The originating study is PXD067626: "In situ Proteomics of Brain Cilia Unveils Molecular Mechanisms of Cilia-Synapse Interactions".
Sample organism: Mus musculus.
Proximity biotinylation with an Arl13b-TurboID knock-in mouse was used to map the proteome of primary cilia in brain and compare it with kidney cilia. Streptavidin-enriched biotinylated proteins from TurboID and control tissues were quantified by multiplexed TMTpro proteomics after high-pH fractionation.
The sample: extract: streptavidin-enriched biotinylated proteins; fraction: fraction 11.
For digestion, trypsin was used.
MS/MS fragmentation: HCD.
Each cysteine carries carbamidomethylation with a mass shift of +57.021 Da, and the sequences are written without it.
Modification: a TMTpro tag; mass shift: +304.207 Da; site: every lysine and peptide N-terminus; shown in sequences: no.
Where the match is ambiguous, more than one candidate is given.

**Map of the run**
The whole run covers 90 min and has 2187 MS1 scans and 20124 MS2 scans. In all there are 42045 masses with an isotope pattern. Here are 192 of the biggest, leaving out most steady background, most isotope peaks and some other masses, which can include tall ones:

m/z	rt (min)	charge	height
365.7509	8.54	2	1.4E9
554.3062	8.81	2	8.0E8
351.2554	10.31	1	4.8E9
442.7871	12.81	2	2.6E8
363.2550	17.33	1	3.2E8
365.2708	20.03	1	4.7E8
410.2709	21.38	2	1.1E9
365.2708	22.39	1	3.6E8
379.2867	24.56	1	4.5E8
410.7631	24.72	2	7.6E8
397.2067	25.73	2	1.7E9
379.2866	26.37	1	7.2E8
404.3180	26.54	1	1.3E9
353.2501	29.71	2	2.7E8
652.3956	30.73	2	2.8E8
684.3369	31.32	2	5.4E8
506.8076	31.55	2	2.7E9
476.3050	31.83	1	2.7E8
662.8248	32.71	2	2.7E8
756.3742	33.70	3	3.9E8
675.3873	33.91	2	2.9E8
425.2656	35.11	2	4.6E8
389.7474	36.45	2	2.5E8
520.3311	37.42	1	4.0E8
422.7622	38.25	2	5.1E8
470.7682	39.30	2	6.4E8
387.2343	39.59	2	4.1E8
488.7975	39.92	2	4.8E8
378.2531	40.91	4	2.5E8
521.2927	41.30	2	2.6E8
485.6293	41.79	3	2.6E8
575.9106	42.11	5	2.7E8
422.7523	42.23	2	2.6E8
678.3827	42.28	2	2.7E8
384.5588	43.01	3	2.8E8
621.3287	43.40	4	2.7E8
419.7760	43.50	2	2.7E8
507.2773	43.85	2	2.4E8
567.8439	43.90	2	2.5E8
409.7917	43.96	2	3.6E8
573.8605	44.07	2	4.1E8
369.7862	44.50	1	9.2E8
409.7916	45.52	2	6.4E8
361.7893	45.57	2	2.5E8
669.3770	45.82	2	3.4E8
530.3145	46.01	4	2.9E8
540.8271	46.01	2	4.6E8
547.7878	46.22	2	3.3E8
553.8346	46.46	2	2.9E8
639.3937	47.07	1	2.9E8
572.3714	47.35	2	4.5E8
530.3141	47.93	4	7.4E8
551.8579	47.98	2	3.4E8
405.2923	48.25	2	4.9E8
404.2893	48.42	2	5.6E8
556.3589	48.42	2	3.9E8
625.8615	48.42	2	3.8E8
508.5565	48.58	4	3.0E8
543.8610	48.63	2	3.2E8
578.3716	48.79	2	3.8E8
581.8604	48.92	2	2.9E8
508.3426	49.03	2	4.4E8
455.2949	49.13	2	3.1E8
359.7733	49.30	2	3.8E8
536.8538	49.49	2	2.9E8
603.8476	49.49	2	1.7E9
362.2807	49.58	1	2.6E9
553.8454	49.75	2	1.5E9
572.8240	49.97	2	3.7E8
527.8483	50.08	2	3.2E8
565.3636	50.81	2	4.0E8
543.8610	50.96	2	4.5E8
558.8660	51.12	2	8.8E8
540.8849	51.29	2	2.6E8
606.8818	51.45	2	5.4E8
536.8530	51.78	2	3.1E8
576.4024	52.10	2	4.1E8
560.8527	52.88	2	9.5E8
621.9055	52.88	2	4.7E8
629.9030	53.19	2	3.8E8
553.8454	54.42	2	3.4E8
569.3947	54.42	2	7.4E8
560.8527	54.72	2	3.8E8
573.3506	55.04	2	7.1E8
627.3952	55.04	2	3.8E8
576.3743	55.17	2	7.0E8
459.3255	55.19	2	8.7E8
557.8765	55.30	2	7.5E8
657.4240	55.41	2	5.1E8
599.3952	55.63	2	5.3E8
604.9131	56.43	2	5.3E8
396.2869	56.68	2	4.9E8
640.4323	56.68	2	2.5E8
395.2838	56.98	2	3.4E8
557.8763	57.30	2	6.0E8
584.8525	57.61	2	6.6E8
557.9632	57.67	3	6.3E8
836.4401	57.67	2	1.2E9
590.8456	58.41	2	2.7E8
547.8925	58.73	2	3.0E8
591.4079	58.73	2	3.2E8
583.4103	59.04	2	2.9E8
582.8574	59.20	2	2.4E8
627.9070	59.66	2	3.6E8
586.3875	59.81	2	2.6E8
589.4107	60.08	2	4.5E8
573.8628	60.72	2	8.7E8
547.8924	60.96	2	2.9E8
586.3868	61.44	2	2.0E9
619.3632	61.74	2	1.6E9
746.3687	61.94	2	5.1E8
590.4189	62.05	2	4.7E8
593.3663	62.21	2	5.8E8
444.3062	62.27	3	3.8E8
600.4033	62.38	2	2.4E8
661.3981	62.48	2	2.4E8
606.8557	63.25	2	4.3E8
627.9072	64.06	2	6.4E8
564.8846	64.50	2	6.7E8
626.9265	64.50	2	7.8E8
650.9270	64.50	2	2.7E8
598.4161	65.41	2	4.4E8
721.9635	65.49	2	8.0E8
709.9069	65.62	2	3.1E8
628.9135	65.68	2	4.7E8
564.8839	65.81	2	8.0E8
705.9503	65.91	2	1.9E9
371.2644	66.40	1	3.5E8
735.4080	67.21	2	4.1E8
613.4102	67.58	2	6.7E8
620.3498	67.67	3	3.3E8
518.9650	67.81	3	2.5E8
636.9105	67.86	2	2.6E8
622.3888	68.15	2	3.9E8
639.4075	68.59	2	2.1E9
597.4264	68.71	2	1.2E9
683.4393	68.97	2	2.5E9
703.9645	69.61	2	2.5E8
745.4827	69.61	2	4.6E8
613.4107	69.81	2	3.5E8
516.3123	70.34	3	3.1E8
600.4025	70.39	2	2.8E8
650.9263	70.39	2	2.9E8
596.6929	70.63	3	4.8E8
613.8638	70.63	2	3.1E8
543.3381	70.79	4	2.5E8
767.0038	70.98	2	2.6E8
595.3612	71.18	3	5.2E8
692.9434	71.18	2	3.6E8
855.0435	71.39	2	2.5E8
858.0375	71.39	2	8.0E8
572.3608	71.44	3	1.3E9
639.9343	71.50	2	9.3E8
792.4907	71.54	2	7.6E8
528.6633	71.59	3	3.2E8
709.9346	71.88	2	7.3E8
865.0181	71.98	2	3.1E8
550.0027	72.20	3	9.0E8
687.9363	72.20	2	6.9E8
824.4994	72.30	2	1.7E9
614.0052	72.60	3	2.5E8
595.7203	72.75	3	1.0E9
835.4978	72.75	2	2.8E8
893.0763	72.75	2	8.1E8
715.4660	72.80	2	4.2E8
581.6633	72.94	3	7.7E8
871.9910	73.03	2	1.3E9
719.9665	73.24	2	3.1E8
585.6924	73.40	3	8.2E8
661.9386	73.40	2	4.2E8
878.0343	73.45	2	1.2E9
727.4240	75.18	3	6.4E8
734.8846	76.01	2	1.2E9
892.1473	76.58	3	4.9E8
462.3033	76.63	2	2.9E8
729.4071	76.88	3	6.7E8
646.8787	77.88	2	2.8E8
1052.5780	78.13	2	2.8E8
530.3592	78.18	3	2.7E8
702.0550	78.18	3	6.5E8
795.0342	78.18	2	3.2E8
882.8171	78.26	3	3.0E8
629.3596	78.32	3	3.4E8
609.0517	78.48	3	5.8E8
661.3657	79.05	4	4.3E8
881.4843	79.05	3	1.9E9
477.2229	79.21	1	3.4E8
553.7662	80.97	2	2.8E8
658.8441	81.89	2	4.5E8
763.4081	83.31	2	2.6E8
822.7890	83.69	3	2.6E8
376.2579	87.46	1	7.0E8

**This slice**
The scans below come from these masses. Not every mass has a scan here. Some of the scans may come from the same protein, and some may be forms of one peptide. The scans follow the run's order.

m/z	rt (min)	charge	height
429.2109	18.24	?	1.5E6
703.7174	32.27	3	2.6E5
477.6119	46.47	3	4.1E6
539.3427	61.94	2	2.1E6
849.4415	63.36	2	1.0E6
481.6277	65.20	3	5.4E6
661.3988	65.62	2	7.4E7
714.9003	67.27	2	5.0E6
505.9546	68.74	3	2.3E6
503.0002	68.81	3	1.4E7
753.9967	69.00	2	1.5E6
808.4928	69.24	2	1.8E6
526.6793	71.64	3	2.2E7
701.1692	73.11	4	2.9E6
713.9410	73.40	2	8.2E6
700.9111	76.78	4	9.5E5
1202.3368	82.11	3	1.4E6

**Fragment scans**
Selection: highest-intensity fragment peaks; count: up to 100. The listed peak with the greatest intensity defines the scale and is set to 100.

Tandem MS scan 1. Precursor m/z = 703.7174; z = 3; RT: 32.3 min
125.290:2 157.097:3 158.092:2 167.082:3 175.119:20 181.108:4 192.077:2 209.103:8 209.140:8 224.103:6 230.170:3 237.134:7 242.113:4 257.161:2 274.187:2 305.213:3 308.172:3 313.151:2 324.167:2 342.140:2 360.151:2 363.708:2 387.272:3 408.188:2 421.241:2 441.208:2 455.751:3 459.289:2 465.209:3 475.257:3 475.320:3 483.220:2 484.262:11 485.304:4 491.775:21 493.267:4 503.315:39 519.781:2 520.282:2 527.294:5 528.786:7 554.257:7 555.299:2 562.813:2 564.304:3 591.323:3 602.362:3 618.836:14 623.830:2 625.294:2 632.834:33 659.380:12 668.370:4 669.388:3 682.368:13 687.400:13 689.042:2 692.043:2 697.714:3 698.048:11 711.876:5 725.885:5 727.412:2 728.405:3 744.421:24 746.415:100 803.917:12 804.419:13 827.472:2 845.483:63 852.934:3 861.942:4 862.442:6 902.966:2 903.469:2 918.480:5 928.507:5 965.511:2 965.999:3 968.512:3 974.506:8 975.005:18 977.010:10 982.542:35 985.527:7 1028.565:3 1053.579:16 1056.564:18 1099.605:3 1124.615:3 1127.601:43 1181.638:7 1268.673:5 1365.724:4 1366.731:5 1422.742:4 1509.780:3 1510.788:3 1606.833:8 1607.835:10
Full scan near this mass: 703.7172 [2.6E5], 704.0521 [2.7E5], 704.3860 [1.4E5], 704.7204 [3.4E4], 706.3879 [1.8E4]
Ranked matches:
1. PTPSGPSGAAHVSGSQIVR | confident, 99%
Source protein: Presequence protease, mitochondrial (Pitrm1, Q8K411)
Ion assignments:
ion	m/z
y1	175.119
y2	274.187
y3	387.272
y5	602.362
y6	659.380
y7	746.415
y8	845.483
y9	982.542
y9^2	491.775
y10	1053.579
y10^2	527.294
y11	1124.615
y11^2	562.813
y12	1181.638
y12^2	591.323
y13	1268.673
y14	1365.724
y15	1422.742
y15^2	711.876
y16	1509.780
y17	1606.833
y17^2	803.917
b2	503.315
b4	687.400
b5	744.421
b7	928.507
b8	985.527
b9	1056.564
b10	1127.601
b11^2	632.834
b12^2	682.368
b13^2	725.885
b16^2	861.942
b17^2	918.480
y1-17	158.092
y2-17	257.161
y7-18	728.405
y8-18	827.472
y9-17	965.511
b2-18	485.304
b4-18	669.388
b11-18^2	623.830
b16-18^2	852.934
a2	475.320
a9	1028.565
a10	1099.605
parent-18^3	697.714
parent-17^3	698.048
int AH-28	181.108
int AH	209.103
int HV-28	209.140
int PSG-18	224.103
int HV	237.134
int PSG	242.113
int AHV	308.172
int PSGA	313.151
int HVS	324.167
int SGSQ	360.151
int PSGPSG	483.220
whole tag	305.213
y17^2 iso1	804.419
b16^2 iso1	862.442
y14 iso1	1366.731
y16 iso1	1510.788
y17 iso1	1607.835

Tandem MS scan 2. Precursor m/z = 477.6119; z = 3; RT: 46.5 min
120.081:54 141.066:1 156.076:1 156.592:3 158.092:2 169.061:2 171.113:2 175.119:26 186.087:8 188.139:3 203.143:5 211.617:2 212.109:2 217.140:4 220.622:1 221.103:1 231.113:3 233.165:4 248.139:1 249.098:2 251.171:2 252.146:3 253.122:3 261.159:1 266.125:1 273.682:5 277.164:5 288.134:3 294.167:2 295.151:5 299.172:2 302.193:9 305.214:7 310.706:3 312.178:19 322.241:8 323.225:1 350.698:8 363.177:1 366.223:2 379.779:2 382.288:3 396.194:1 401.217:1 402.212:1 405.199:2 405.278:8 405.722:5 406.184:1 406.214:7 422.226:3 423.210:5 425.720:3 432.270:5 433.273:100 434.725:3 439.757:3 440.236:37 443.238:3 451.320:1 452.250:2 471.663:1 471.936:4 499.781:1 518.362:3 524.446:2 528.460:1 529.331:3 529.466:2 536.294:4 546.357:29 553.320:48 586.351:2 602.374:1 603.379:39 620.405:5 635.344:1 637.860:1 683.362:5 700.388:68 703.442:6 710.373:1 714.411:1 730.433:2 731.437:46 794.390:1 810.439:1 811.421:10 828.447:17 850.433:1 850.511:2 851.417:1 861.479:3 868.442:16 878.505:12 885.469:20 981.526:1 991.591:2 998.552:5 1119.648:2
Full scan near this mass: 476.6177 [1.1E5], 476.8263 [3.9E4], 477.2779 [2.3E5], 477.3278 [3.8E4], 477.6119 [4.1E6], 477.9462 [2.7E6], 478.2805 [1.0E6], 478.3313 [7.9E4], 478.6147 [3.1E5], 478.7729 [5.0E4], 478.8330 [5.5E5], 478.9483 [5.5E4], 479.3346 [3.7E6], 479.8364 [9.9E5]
Ranked matches:
1. QLGQFLQHR | confident, 99%
Source protein: AP-2 complex subunit alpha-1 (Ap2a1, P17426) (or a close relative)
Ion assignments:
ion	m/z
y1	175.119
y2	312.178
y2^2	156.592
y3	440.236
y3^2	220.622
y4	553.320
y4^2	277.164
y5	700.388
y5^2	350.698
y6	828.447
y7	885.469
y7^2	443.238
y8	998.552
y8^2	499.781
b1	433.273
b2	546.357
b3	603.379
b4	731.437
b5	878.505
b6	991.591
b7	1119.648
y1-17	158.092
y2-18	294.167
y2-17	295.151
y3-18	422.226
y3-17	423.210
y3-17^2	212.109
y4-17	536.294
y5-17	683.362
y6-17	811.421
y6-17^2	406.214
y7-17	868.442
y7-17^2	434.725
y8-17	981.526
b2-17	529.331
b3-17	586.351
b4-17	714.411
b5-17	861.479
a1	405.278
a2	518.362
a4	703.442
a5	850.511
parent-17^3	471.936
int LG	171.113
int GQ	186.087
int FL-28	233.165
int FL	261.159
int QH	266.125
int LGQ	299.172
imm. F	120.081
whole tag	305.214

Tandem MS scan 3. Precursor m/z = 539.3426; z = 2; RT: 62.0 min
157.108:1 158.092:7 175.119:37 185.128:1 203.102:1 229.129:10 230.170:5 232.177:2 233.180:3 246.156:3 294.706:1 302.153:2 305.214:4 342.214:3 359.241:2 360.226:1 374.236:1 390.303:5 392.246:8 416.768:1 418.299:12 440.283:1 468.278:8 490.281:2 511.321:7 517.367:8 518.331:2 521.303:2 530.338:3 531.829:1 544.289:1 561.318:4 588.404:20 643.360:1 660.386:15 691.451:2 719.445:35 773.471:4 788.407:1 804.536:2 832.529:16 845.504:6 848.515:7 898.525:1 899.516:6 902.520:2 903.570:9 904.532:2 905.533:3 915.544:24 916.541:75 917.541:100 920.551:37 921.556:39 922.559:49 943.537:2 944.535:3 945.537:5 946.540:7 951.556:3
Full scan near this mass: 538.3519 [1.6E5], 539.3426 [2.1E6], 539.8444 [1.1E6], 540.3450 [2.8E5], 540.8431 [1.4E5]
Ranked matches:
1. IVAMIAR | confident, 99%
Source protein: AP-3 complex subunit beta-2 (Ap3b2, Q9JME5)
Ion assignments:
ion	m/z
y1	175.119
y2	246.156
y3	359.241
y4	490.281
y5	561.318
y6	660.386
b1	418.299
b2	517.367
b3	588.404
b4	719.445
b5	832.529
b6	903.570
y1-18	157.108
y1-17	158.092
y2-17	229.129
y3-17	342.214
y5-17	544.289
y6-17	643.360
a1	390.303
a4	691.451
a5	804.536
parent-18^2	530.338
int VAM	302.153
whole tag	305.214

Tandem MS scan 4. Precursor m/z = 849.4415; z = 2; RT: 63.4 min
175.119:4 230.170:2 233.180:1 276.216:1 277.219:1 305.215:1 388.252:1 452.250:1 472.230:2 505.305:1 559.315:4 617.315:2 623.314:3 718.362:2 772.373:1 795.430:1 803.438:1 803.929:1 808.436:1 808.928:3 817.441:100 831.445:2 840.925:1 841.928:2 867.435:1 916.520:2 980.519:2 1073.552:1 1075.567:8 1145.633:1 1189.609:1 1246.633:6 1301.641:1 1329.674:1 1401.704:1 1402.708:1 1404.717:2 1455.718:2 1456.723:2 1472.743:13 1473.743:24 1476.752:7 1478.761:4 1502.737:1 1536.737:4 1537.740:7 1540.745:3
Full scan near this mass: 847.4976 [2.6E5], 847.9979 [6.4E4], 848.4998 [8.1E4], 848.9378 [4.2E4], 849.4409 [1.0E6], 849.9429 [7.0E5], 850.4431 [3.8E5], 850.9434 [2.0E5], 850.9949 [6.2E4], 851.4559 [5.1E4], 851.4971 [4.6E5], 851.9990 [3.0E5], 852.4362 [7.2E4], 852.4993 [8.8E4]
Ranked matches:
1. M(+15.99)GNPFLTQWQR | fairly confident, 90%
Source protein: Beta-adrenergic receptor kinase 1 (Grk2, Q99MK8)
Ion assignments:
ion	m/z
y1	175.119
y4	617.315
y5	718.362
y6	831.445
y8	1075.567
y9	1189.609
y10	1246.633
b1	452.250
b3	623.314
b5	867.435
b6	980.519
y3-17	472.230
b3-64	559.315
b5-64	803.438
b6-64	916.520
b8-64	1145.633
parent-64^2	817.441
parent-17^2	840.925
whole tag	305.215

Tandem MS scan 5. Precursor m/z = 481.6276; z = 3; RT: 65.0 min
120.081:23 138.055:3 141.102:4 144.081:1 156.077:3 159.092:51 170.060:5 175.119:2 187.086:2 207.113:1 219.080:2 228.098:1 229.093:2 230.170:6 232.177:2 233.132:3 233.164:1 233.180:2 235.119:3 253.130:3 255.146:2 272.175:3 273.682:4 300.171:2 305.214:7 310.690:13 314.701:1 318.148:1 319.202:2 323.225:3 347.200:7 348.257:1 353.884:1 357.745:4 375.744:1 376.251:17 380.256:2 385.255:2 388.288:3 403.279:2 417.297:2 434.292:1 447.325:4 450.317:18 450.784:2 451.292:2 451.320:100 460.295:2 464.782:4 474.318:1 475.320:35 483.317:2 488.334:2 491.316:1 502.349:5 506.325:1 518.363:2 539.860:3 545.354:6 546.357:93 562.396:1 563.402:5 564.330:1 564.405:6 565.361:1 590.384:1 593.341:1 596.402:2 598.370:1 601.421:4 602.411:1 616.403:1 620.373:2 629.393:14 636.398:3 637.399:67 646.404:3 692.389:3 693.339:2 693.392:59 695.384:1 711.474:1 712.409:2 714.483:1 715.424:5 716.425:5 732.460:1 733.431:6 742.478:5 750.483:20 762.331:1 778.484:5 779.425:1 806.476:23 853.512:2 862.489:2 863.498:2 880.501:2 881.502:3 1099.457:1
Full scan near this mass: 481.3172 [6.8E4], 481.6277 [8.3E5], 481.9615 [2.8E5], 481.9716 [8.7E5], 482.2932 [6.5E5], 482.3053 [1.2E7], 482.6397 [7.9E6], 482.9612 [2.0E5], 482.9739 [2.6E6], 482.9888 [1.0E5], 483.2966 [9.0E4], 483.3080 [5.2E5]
Ranked matches:
1. AVAM(+15.99)LWK | confident, 98%
Source protein: Succinate dehydrogenase [ubiquinone] cytochrome b small subunit, mitochondrial (Sdhd, Q9CXV1)
Ion assignments:
ion	m/z
y1	451.320
y2	637.399
y2^2	319.202
y3	750.483
y3^2	375.744
b1	376.251
b2	475.320
b3	546.357
b4	693.392
b5	806.476
y1-17	434.292
y2-17	620.373
y2-17^2	310.690
b4-64	629.393
b5-64	742.478
a1	348.257
a2	447.325
a3	518.363
a5	778.484
parent-64^3	460.295
int AM(+15.99)	219.080
int LW-28	272.175
int LW	300.171
int VAM(+15.99)	318.148
imm. W	159.092
whole tag	305.214

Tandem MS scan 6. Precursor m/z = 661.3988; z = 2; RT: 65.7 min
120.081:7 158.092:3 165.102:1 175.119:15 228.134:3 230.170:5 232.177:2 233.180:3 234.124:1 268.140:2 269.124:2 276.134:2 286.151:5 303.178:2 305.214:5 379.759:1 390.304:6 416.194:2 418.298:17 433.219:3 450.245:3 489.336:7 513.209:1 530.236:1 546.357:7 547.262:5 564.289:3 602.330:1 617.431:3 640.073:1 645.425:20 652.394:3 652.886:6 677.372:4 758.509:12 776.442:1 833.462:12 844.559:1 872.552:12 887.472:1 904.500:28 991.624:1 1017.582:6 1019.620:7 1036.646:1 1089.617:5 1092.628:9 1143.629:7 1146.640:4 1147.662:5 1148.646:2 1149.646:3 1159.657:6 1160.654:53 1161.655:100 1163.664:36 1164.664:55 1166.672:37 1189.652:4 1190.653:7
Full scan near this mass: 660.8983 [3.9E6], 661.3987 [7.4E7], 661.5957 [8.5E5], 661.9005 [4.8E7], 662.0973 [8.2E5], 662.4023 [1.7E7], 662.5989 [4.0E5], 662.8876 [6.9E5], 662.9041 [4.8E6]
Ranked matches:
1. LAGVINFQR | confident, 99%
Source protein: 26S proteasome non-ATPase regulatory subunit 12 (Psmd12, Q9D8W5)
Ion assignments:
ion	m/z
y1	175.119
y2	303.178
y3	450.245
y4	564.289
y5	677.372
y6	776.442
y7	833.462
y8	904.500
b1	418.298
b2	489.336
b3	546.357
b4	645.425
b5	758.509
b6	872.552
b7	1019.620
y1-17	158.092
y2-17	286.151
y3-17	433.219
y4-17	547.262
y8-17	887.472
a1	390.304
a4	617.431
a6	844.559
a7	991.624
parent-18^2	652.394
parent-17^2	652.886
int AGV	228.134
imm. F	120.081
whole tag	305.214

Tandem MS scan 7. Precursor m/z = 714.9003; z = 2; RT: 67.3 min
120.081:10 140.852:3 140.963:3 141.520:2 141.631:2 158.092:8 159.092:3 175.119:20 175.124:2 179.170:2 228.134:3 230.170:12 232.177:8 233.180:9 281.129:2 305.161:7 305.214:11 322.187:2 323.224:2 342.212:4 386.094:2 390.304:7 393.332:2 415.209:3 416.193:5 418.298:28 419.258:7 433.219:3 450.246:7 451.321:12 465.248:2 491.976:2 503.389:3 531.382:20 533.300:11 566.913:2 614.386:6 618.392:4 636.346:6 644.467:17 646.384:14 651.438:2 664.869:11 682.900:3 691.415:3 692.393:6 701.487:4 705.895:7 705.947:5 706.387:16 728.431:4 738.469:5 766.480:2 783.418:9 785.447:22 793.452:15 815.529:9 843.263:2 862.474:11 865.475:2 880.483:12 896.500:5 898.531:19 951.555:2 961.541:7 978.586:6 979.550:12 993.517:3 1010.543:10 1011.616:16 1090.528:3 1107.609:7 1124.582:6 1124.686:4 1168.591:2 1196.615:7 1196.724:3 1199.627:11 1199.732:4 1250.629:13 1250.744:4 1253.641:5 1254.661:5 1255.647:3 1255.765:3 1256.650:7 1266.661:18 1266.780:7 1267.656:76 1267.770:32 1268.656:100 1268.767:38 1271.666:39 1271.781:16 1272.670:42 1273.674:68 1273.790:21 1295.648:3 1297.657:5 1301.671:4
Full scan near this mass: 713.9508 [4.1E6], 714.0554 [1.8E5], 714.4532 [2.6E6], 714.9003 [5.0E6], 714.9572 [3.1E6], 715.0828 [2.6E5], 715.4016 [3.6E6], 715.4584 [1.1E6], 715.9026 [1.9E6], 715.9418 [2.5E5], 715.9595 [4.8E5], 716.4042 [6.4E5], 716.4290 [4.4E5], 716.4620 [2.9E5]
Ranked matches:
1. NNLFSVQFR | confident, 99%
Source protein: Presequence protease, mitochondrial (Pitrm1, Q8K411)
Ion assignments:
ion	m/z
y1	175.119
y2	322.187
y3	450.246
y5	636.346
y6	783.418
y7	896.500
y8	1010.543
b1	419.258
b2	533.300
b3	646.384
b4	793.452
b5	880.483
b6	979.550
b7	1107.609
y1-17	158.092
y2-17	305.161
y3-17	433.219
y8-17	993.517
b5-18	862.474
b6-18	961.541
a3	618.392
a6	951.555
parent-18^2	705.895
parent-17^2	706.387
imm. F	120.081
whole tag	305.214

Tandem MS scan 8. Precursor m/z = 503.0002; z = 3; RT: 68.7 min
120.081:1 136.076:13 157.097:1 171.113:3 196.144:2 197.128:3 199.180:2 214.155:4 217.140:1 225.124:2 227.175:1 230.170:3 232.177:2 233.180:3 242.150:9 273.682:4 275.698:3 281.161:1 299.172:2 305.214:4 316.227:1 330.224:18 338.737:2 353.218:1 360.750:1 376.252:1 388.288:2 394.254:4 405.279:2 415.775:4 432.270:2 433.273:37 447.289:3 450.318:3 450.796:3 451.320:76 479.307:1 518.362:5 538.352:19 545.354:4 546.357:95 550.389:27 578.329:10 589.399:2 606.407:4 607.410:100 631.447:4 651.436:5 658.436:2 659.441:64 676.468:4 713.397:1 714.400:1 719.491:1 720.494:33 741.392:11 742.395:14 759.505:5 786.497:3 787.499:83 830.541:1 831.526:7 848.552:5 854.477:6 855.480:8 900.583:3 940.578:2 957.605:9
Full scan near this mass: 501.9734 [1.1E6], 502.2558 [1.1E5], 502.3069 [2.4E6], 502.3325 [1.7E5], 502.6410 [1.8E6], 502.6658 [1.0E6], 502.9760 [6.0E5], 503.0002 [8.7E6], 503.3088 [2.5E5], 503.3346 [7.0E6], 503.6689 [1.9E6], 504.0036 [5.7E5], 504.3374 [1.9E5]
Ranked matches:
1. QLLQIGVK | confident, 99%
Source protein: AP-2 complex subunit alpha-1 (Ap2a1, P17426)
Ion assignments:
ion	m/z
y1	451.320
y2	550.389
y2^2	275.698
y3	607.410
y4	720.494
y4^2	360.750
y5	848.552
b1	433.273
b2	546.357
b3	659.441
b4	787.499
b5	900.583
b6	957.605
y3-18	589.399
y5-17	831.526
b6-17	940.578
a1	405.279
a2	518.362
a3	631.447
a4	759.505
int GV	157.097
int IG	171.113
int LL-28	199.180
int LQ-28	214.155
int LL	227.175
int LQ	242.150
int QIG	299.172
whole tag	305.214

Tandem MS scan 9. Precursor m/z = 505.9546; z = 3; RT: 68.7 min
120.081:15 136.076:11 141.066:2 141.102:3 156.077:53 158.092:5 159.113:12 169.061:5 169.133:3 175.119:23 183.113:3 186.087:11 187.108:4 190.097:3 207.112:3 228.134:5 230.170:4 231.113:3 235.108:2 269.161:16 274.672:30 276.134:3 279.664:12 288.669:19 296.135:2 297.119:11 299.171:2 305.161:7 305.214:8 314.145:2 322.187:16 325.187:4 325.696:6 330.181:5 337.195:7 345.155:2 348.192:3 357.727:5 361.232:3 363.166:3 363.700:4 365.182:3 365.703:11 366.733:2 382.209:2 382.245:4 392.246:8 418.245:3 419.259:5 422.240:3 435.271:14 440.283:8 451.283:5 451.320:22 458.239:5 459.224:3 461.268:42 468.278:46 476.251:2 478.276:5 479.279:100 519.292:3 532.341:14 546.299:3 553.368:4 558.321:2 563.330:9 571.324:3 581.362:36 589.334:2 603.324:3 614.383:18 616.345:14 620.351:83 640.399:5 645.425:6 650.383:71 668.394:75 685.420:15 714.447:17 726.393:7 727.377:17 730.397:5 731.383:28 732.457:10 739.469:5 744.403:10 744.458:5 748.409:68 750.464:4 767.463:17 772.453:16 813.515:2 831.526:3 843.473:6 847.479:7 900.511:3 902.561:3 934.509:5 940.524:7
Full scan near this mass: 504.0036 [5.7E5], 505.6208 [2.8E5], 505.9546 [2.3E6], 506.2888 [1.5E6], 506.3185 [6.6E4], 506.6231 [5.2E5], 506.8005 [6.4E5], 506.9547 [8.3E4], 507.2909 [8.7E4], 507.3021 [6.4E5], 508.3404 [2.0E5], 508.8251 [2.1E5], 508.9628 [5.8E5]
Ranked matches:
1. SSPPVQFSLLH | confident, 99%
Source protein: AP-2 complex subunit alpha-1 (Ap2a1, P17426)
Ion assignments:
ion	m/z
y1	156.077
y2	269.161
y3	382.245
y5	616.345
y6	744.403
y7	843.473
y7^2	422.240
y8	940.524
y9^2	519.292
b1	392.246
b2	479.279
b5	772.453
b6	900.511
y6-18	726.393
y6-17	727.377
y6-18^2	363.700
b2-18	461.268
b3-18	558.321
a2	451.283
a5	744.458
int PVQ	325.187
int FSL-18	330.181
int QFS-18	345.155
int FSL	348.192
int QFS	363.166
int QFSL	476.251
imm. F	120.081
whole tag	305.214

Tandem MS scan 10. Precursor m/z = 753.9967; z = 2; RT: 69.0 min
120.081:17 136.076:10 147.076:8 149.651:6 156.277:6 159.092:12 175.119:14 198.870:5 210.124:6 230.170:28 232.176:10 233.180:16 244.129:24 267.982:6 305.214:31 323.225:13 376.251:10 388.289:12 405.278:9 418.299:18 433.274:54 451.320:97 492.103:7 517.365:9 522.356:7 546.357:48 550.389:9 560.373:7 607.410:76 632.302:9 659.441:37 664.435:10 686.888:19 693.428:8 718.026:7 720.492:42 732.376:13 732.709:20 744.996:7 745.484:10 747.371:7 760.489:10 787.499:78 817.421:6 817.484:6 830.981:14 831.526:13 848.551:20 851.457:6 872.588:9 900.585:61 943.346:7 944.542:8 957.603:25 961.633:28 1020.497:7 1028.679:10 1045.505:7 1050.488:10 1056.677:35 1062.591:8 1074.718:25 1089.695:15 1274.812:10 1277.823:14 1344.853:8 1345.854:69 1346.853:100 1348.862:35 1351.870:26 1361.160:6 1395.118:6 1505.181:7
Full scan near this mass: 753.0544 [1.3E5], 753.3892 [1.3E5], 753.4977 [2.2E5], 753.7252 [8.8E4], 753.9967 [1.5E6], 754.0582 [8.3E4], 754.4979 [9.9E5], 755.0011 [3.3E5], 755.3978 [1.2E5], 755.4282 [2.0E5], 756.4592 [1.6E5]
The same neutral mass as scan 8, in a different charge state and at about the same time. Shared peaks include scan 8's b4, b5, b6, y1, y2, y3, y4 and y5.
Ranked matches:
1. QLLQIGVK | confident, 99%
Source protein: AP-2 complex subunit alpha-1 (Ap2a1, P17426)
Ion assignments:
ion	m/z
y1	451.320
y2	550.389
y3	607.410
y4	720.492
y5	848.551
y6	961.633
y7	1074.718
b1	433.274
b2	546.357
b3	659.441
b4	787.499
b5	900.585
b6	957.603
b7	1056.677
y5-17	831.526
a1	405.278
a5	872.588
a7	1028.679
parent-18^2	744.996
parent-17^2	745.484
whole tag	305.214

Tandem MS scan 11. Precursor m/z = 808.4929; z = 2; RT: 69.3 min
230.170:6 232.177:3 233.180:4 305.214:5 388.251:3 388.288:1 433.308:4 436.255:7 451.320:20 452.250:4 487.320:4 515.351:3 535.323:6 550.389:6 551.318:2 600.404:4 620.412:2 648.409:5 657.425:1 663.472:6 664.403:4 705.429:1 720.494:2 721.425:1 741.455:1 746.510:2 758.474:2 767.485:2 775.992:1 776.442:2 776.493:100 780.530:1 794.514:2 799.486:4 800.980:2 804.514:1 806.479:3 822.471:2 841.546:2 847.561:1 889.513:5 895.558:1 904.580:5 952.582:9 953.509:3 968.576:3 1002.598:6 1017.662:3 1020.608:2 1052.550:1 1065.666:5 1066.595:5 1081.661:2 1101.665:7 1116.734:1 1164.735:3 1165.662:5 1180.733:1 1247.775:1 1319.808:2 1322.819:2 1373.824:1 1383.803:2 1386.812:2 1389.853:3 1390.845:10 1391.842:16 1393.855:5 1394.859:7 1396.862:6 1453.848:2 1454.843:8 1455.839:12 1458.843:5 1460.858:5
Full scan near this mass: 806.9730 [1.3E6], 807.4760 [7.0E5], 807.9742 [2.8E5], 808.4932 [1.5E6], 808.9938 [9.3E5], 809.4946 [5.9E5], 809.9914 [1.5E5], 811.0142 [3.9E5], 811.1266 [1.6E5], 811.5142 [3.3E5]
Ranked matches:
1. M(+15.99)VIGTMLVK | confident, 99%
Source protein: AP-3 complex subunit beta-2 (Ap3b2, Q9JME5)
Ion assignments:
ion	m/z
y1	451.320
y2	550.389
y3	663.472
y4	794.514
y5	895.558
y6	952.582
y7	1065.666
y8	1164.735
b1	452.250
b2	551.318
b3	664.403
b4	721.425
b5	822.471
b6	953.509
b7	1066.595
b8	1165.662
y1-18	433.308
b2-64	487.320
b3-64	600.404
b4-64	657.425
b5-64	758.474
b6-64	889.513
b7-64	1002.598
b8-64	1101.665
parent-64^2	776.493
parent-18^2	799.486
whole tag	305.214

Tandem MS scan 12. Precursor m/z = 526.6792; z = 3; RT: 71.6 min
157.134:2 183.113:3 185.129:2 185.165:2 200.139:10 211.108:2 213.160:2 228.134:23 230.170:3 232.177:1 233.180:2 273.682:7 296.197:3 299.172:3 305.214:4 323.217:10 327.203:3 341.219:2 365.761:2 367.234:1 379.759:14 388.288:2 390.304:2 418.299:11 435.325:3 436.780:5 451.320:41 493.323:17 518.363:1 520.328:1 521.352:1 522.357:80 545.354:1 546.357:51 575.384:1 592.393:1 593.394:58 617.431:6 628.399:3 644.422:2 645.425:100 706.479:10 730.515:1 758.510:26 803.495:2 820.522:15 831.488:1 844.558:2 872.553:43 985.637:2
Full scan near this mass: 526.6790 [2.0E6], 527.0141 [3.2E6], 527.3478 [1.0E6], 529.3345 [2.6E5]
Ranked matches:
1. LQVINLAAK | confident, 99%
Source protein: AP-3 complex subunit beta-2 (Ap3b2, Q9JME5)
Ion assignments:
ion	m/z
y1	451.320
y2	522.357
y3	593.394
y4	706.479
y5	820.522
b1	418.299
b2	546.357
b3	645.425
b4	758.510
b5	872.553
b6	985.637
y3-18	575.384
y5-17	803.495
b3-17	628.399
a1	390.304
a2	518.363
a3	617.431
a4	730.515
a5	844.558
int LA-28	157.134
int LA	185.129
int VI-28	185.165
int QV-28	200.139
int VI	213.160
int QV	228.134
int NLA	299.172
int VIN	327.203
int QVI	341.219
whole tag	305.214

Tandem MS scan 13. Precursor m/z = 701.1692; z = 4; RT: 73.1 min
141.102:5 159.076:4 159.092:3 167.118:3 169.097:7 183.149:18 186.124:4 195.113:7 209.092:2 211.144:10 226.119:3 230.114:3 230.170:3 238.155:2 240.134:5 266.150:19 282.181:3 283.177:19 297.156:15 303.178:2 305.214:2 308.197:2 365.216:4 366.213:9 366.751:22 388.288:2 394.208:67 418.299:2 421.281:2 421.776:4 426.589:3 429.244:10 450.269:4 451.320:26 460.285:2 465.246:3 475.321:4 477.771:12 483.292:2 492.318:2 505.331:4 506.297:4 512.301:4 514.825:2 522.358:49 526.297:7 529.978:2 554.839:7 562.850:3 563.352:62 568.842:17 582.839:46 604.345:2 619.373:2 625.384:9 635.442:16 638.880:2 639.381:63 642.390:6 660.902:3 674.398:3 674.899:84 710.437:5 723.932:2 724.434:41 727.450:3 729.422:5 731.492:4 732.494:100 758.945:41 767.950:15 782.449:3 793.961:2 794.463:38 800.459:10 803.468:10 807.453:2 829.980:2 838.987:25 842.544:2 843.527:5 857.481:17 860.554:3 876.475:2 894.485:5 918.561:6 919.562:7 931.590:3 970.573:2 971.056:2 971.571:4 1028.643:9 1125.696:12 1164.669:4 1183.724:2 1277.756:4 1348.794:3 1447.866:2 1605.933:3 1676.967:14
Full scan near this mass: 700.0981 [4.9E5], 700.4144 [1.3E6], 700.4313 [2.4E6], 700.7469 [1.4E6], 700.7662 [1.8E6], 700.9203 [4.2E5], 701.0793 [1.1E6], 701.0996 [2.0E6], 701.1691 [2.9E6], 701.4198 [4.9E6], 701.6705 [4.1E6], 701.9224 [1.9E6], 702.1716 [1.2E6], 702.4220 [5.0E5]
Ranked matches:
1. SLHSAGPPLLAVSAAPPAQPLAK | confident, 99%
Source protein: Bromodomain-containing protein 2 (Brd2, Q7JJ13)
Ion assignments:
ion	m/z
y1	451.320
y2	522.358
y3	635.442
y4	732.494
y4^2	366.751
y5	860.554
y6	931.590
y7	1028.643
y7^2	514.825
y8	1125.696
y8^2	563.352
b2	505.331
b3	642.390
b4	729.422
b4^2	365.216
b5	800.459
b6	857.481
b6^2	429.244
b7^2	477.771
b8^2	526.297
b9	1164.669
b9^2	582.839
b10	1277.756
b10^2	639.381
b11	1348.794
b11^2	674.899
b12	1447.866
b12^2	724.434
b13^2	767.950
b14	1605.933
b14^2	803.468
b15	1676.967
b15^2	838.987
y5-17	843.527
y8-17^2	554.839
b5-18	782.449
b13-18^2	758.945
b14-18^2	794.463
b15-18^2	829.980
int AP-28	141.102
int SA	159.076
int PP-28	167.118
int AP	169.097
int PL-28	183.149
int PP	195.113
int PL	211.144
int QP	226.119
int SAA	230.114
int AAP	240.134
int APP	266.150
int PLA	282.181
int PAQ	297.156
int PPL	308.197
int PPAQ	394.208
int PPLL	421.281
int PPLLA	492.318
int PPAQPL	604.345
whole tag	305.214

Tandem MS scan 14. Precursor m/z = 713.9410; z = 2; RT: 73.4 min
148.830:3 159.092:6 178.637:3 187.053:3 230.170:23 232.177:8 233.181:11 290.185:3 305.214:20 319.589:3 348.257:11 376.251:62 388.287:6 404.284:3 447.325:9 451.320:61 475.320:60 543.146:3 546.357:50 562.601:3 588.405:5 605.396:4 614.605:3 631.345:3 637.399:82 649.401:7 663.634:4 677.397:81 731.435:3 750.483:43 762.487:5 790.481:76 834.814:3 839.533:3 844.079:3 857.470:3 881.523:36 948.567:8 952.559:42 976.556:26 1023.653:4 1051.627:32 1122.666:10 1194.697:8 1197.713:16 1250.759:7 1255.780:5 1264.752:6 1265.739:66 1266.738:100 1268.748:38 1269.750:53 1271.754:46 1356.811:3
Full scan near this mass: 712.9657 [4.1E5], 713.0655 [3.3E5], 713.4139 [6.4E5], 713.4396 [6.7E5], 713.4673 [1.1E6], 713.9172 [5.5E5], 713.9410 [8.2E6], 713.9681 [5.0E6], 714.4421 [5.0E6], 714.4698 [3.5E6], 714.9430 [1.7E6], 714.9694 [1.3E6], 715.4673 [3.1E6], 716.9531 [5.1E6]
Compared with scan 5, the neutral mass is about 15.99 Da lighter. Recurring here: scan 5's b1, b2, b3, y1, y2 and y3. Shifted by that mass: scan 5's b4 to 677.397, b5 to 790.481.
Ranked matches:
1. AVAMLWK | confident, 99%
Source protein: Succinate dehydrogenase [ubiquinone] cytochrome b small subunit, mitochondrial (Sdhd, Q9CXV1)
Ion assignments:
ion	m/z
y1	451.320
y2	637.399
y3	750.483
y4	881.523
y5	952.559
y6	1051.627
b1	376.251
b2	475.320
b3	546.357
b4	677.397
b5	790.481
b6	976.556
a1	348.257
a2	447.325
a4	649.401
a5	762.487
a6	948.567
imm. W	159.092
whole tag	305.214

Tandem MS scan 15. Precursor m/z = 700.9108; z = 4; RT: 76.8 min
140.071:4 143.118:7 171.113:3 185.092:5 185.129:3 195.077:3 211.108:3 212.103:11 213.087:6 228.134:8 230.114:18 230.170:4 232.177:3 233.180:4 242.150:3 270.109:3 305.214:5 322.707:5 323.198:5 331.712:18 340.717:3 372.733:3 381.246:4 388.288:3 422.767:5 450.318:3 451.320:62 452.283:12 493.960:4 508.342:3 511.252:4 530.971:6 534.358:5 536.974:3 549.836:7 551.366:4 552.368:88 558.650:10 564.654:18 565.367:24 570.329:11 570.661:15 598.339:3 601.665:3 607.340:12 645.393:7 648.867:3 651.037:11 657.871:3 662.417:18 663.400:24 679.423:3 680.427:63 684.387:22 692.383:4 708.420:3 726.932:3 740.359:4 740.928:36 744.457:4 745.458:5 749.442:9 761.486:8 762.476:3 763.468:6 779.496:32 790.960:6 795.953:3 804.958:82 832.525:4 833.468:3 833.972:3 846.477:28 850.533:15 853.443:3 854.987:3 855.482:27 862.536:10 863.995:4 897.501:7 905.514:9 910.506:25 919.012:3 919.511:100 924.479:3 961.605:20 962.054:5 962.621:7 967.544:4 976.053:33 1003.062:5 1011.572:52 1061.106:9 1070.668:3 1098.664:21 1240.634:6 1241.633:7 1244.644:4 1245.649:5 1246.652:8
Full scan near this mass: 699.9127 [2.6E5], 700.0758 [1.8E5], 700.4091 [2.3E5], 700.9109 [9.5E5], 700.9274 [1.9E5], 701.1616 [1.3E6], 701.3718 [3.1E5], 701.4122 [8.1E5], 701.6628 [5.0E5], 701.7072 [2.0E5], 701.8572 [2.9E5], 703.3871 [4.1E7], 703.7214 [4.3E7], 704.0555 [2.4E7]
Ranked matches:
1. FLPTVVHPGDLQTQLAVQTK | confident, 99%
Source protein: AP-2 complex subunit alpha-1 (Ap2a1, P17426)
Ion assignments:
ion	m/z
y1	451.320
y2	552.368
y3	680.427
y3^2	340.717
y4	779.496
y5	850.533
b1	452.283
b2	565.367
b3	662.417
b4	763.468
b5	862.536
b6	961.605
b7	1098.664
b7^2	549.836
b10^2	684.387
b11^2	740.928
b12^2	804.958
b13^2	855.482
b14^2	919.511
b15^2	976.053
b16^2	1011.572
b17^2	1061.106
y2-18	534.358
y3-17	663.400
y3-18^2	331.712
y4-18	761.486
y4-17	762.476
y4-18^2	381.246
y5-18	832.525
b4-18	745.458
b12-18^2	795.953
b13-18^2	846.477
b14-18^2	910.506
b15-17^2	967.544
b16-17^2	1003.062
a7	1070.668
int AV-28	143.118
int AV	171.113
int LA	185.129
int QT-18	212.103
int VQ	228.134
int QT	230.114
int LQ	242.150
int PGD	270.109
int PGDLQ	511.252
whole tag	305.214

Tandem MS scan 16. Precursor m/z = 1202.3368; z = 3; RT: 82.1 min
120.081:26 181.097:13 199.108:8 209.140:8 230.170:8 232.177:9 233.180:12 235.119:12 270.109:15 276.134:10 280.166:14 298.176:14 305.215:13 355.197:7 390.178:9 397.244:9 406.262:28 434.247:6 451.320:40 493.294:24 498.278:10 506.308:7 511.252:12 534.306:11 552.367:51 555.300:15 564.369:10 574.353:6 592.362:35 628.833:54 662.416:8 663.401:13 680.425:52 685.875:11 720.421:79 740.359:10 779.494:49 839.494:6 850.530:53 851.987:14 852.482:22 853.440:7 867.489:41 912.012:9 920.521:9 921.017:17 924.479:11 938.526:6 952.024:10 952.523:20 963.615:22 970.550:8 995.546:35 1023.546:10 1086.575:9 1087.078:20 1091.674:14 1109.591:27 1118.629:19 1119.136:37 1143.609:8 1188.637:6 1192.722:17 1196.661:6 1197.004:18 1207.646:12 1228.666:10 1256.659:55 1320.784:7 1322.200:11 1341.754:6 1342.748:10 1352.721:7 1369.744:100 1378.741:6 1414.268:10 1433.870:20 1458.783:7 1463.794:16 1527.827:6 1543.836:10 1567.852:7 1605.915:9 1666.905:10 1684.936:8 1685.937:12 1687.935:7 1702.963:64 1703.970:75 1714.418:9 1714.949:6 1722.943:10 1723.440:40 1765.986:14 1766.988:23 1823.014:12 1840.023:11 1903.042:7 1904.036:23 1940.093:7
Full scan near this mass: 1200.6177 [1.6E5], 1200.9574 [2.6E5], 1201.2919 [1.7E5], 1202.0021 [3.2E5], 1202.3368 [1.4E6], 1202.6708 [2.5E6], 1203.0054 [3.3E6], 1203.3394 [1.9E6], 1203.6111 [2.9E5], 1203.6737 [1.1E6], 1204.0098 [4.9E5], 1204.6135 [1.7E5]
Compared with scan 15, the neutral mass is about 804.37 Da heavier. The peaks in common include that scan's y1, y2, y3, y4 and y5. Shifted by that mass: scan 15's b1 to 1256.659 (b8 here), b2 to 1369.744 (b9 here), b4 to 1567.852 (b11 here), b5 to 1666.905 (b12 here), b6 to 1765.986 (b13 here).
Ranked matches:
1. TSVQFQNFLPTVVHPGDLQTQLAVQTK | confident, 99%
Source protein: AP-2 complex subunit alpha-1 (Ap2a1, P17426)
Ion assignments:
ion	m/z
y1	451.320
y2	552.367
y3	680.425
y4	779.494
y5	850.530
y6	963.615
y7	1091.674
y8	1192.722
y9	1320.784
y10	1433.870
y12	1605.915
y13	1702.963
y13^2	851.987
y14	1840.023
y14^2	920.521
y18^2	1118.629
b1	406.262
b2	493.294
b3	592.362
b4	720.421
b5	867.489
b6	995.546
b7	1109.591
b8	1256.659
b9	1369.744
b11	1567.852
b12	1666.905
b13	1765.986
b14	1903.042
b14^2	952.024
b17^2	1086.575
y3-18	662.416
y3-17	663.401
y13-17	1685.937
b3-18	574.353
b9-17	1352.721
a3	564.369
a5	839.494
a8	1228.666
a9	1341.754
parent-17^3	1196.661
int PT-18	181.097
int PT	199.108
int HP	235.119
int PGD	270.109
int QF	276.134
int PTV-18	280.166
int PTV	298.176
int FQN	390.178
int PTVV	397.244
int PGDLQ	511.252
int PTVVH	534.306
imm. F	120.081
whole tag	305.215
y13^2 iso1	852.482
y14^2 iso1	921.017
b14^2 iso1	952.523
b17^2 iso1	1087.078
y18^2 iso1	1119.136
parent-17^3 iso1	1197.004
y13 iso1	1703.970
b13 iso1	1766.988

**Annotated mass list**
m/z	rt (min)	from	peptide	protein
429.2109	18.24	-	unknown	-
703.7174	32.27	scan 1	PTPSGPSGAAHVSGSQIVR	Pitrm1
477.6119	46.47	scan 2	QLGQFLQHR	Ap2a1 (or a close relative)
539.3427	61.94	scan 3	IVAMIAR	Ap3b2
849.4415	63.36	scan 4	M(+15.99)GNPFLTQWQR	Grk2
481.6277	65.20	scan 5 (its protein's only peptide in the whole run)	AVAM(+15.99)LWK	Sdhd (rests on one peptide)
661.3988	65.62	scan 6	LAGVINFQR	Psmd12
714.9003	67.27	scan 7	NNLFSVQFR	Pitrm1
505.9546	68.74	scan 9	SSPPVQFSLLH	Ap2a1
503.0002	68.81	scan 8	QLLQIGVK	Ap2a1
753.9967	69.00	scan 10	QLLQIGVK	Ap2a1
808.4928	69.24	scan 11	M(+15.99)VIGTMLVK	Ap3b2
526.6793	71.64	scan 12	LQVINLAAK	Ap3b2
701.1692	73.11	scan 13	SLHSAGPPLLAVSAAPPAQPLAK	Brd2
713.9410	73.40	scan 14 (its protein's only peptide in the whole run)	AVAMLWK	Sdhd (rests on one peptide)
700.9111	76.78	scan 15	FLPTVVHPGDLQTQLAVQTK	Ap2a1
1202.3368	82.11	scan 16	TSVQFQNFLPTVVHPGDLQTQLAVQTK	Ap2a1

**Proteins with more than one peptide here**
- Scans 1 and 7: 2 peptides of Presequence protease, mitochondrial (Pitrm1, Q8K411). These scans cover residues 85-93 and 821-839 of its 1036 residues.
- Scans 2, 8, 9, 10, 15 and 16: 5 peptides of AP-2 complex subunit alpha-1 (Ap2a1, P17426). These scans cover residues 333-341, 517-527, 759-766 and 784-810 of its 977 residues. 1 of the peptides could also come from a close relative.
- Scans 3, 11 and 12: 3 peptides of AP-3 complex subunit beta-2 (Ap3b2, Q9JME5). These scans cover residues 61-67, 539-547 and 1066-1074 of its 1082 residues.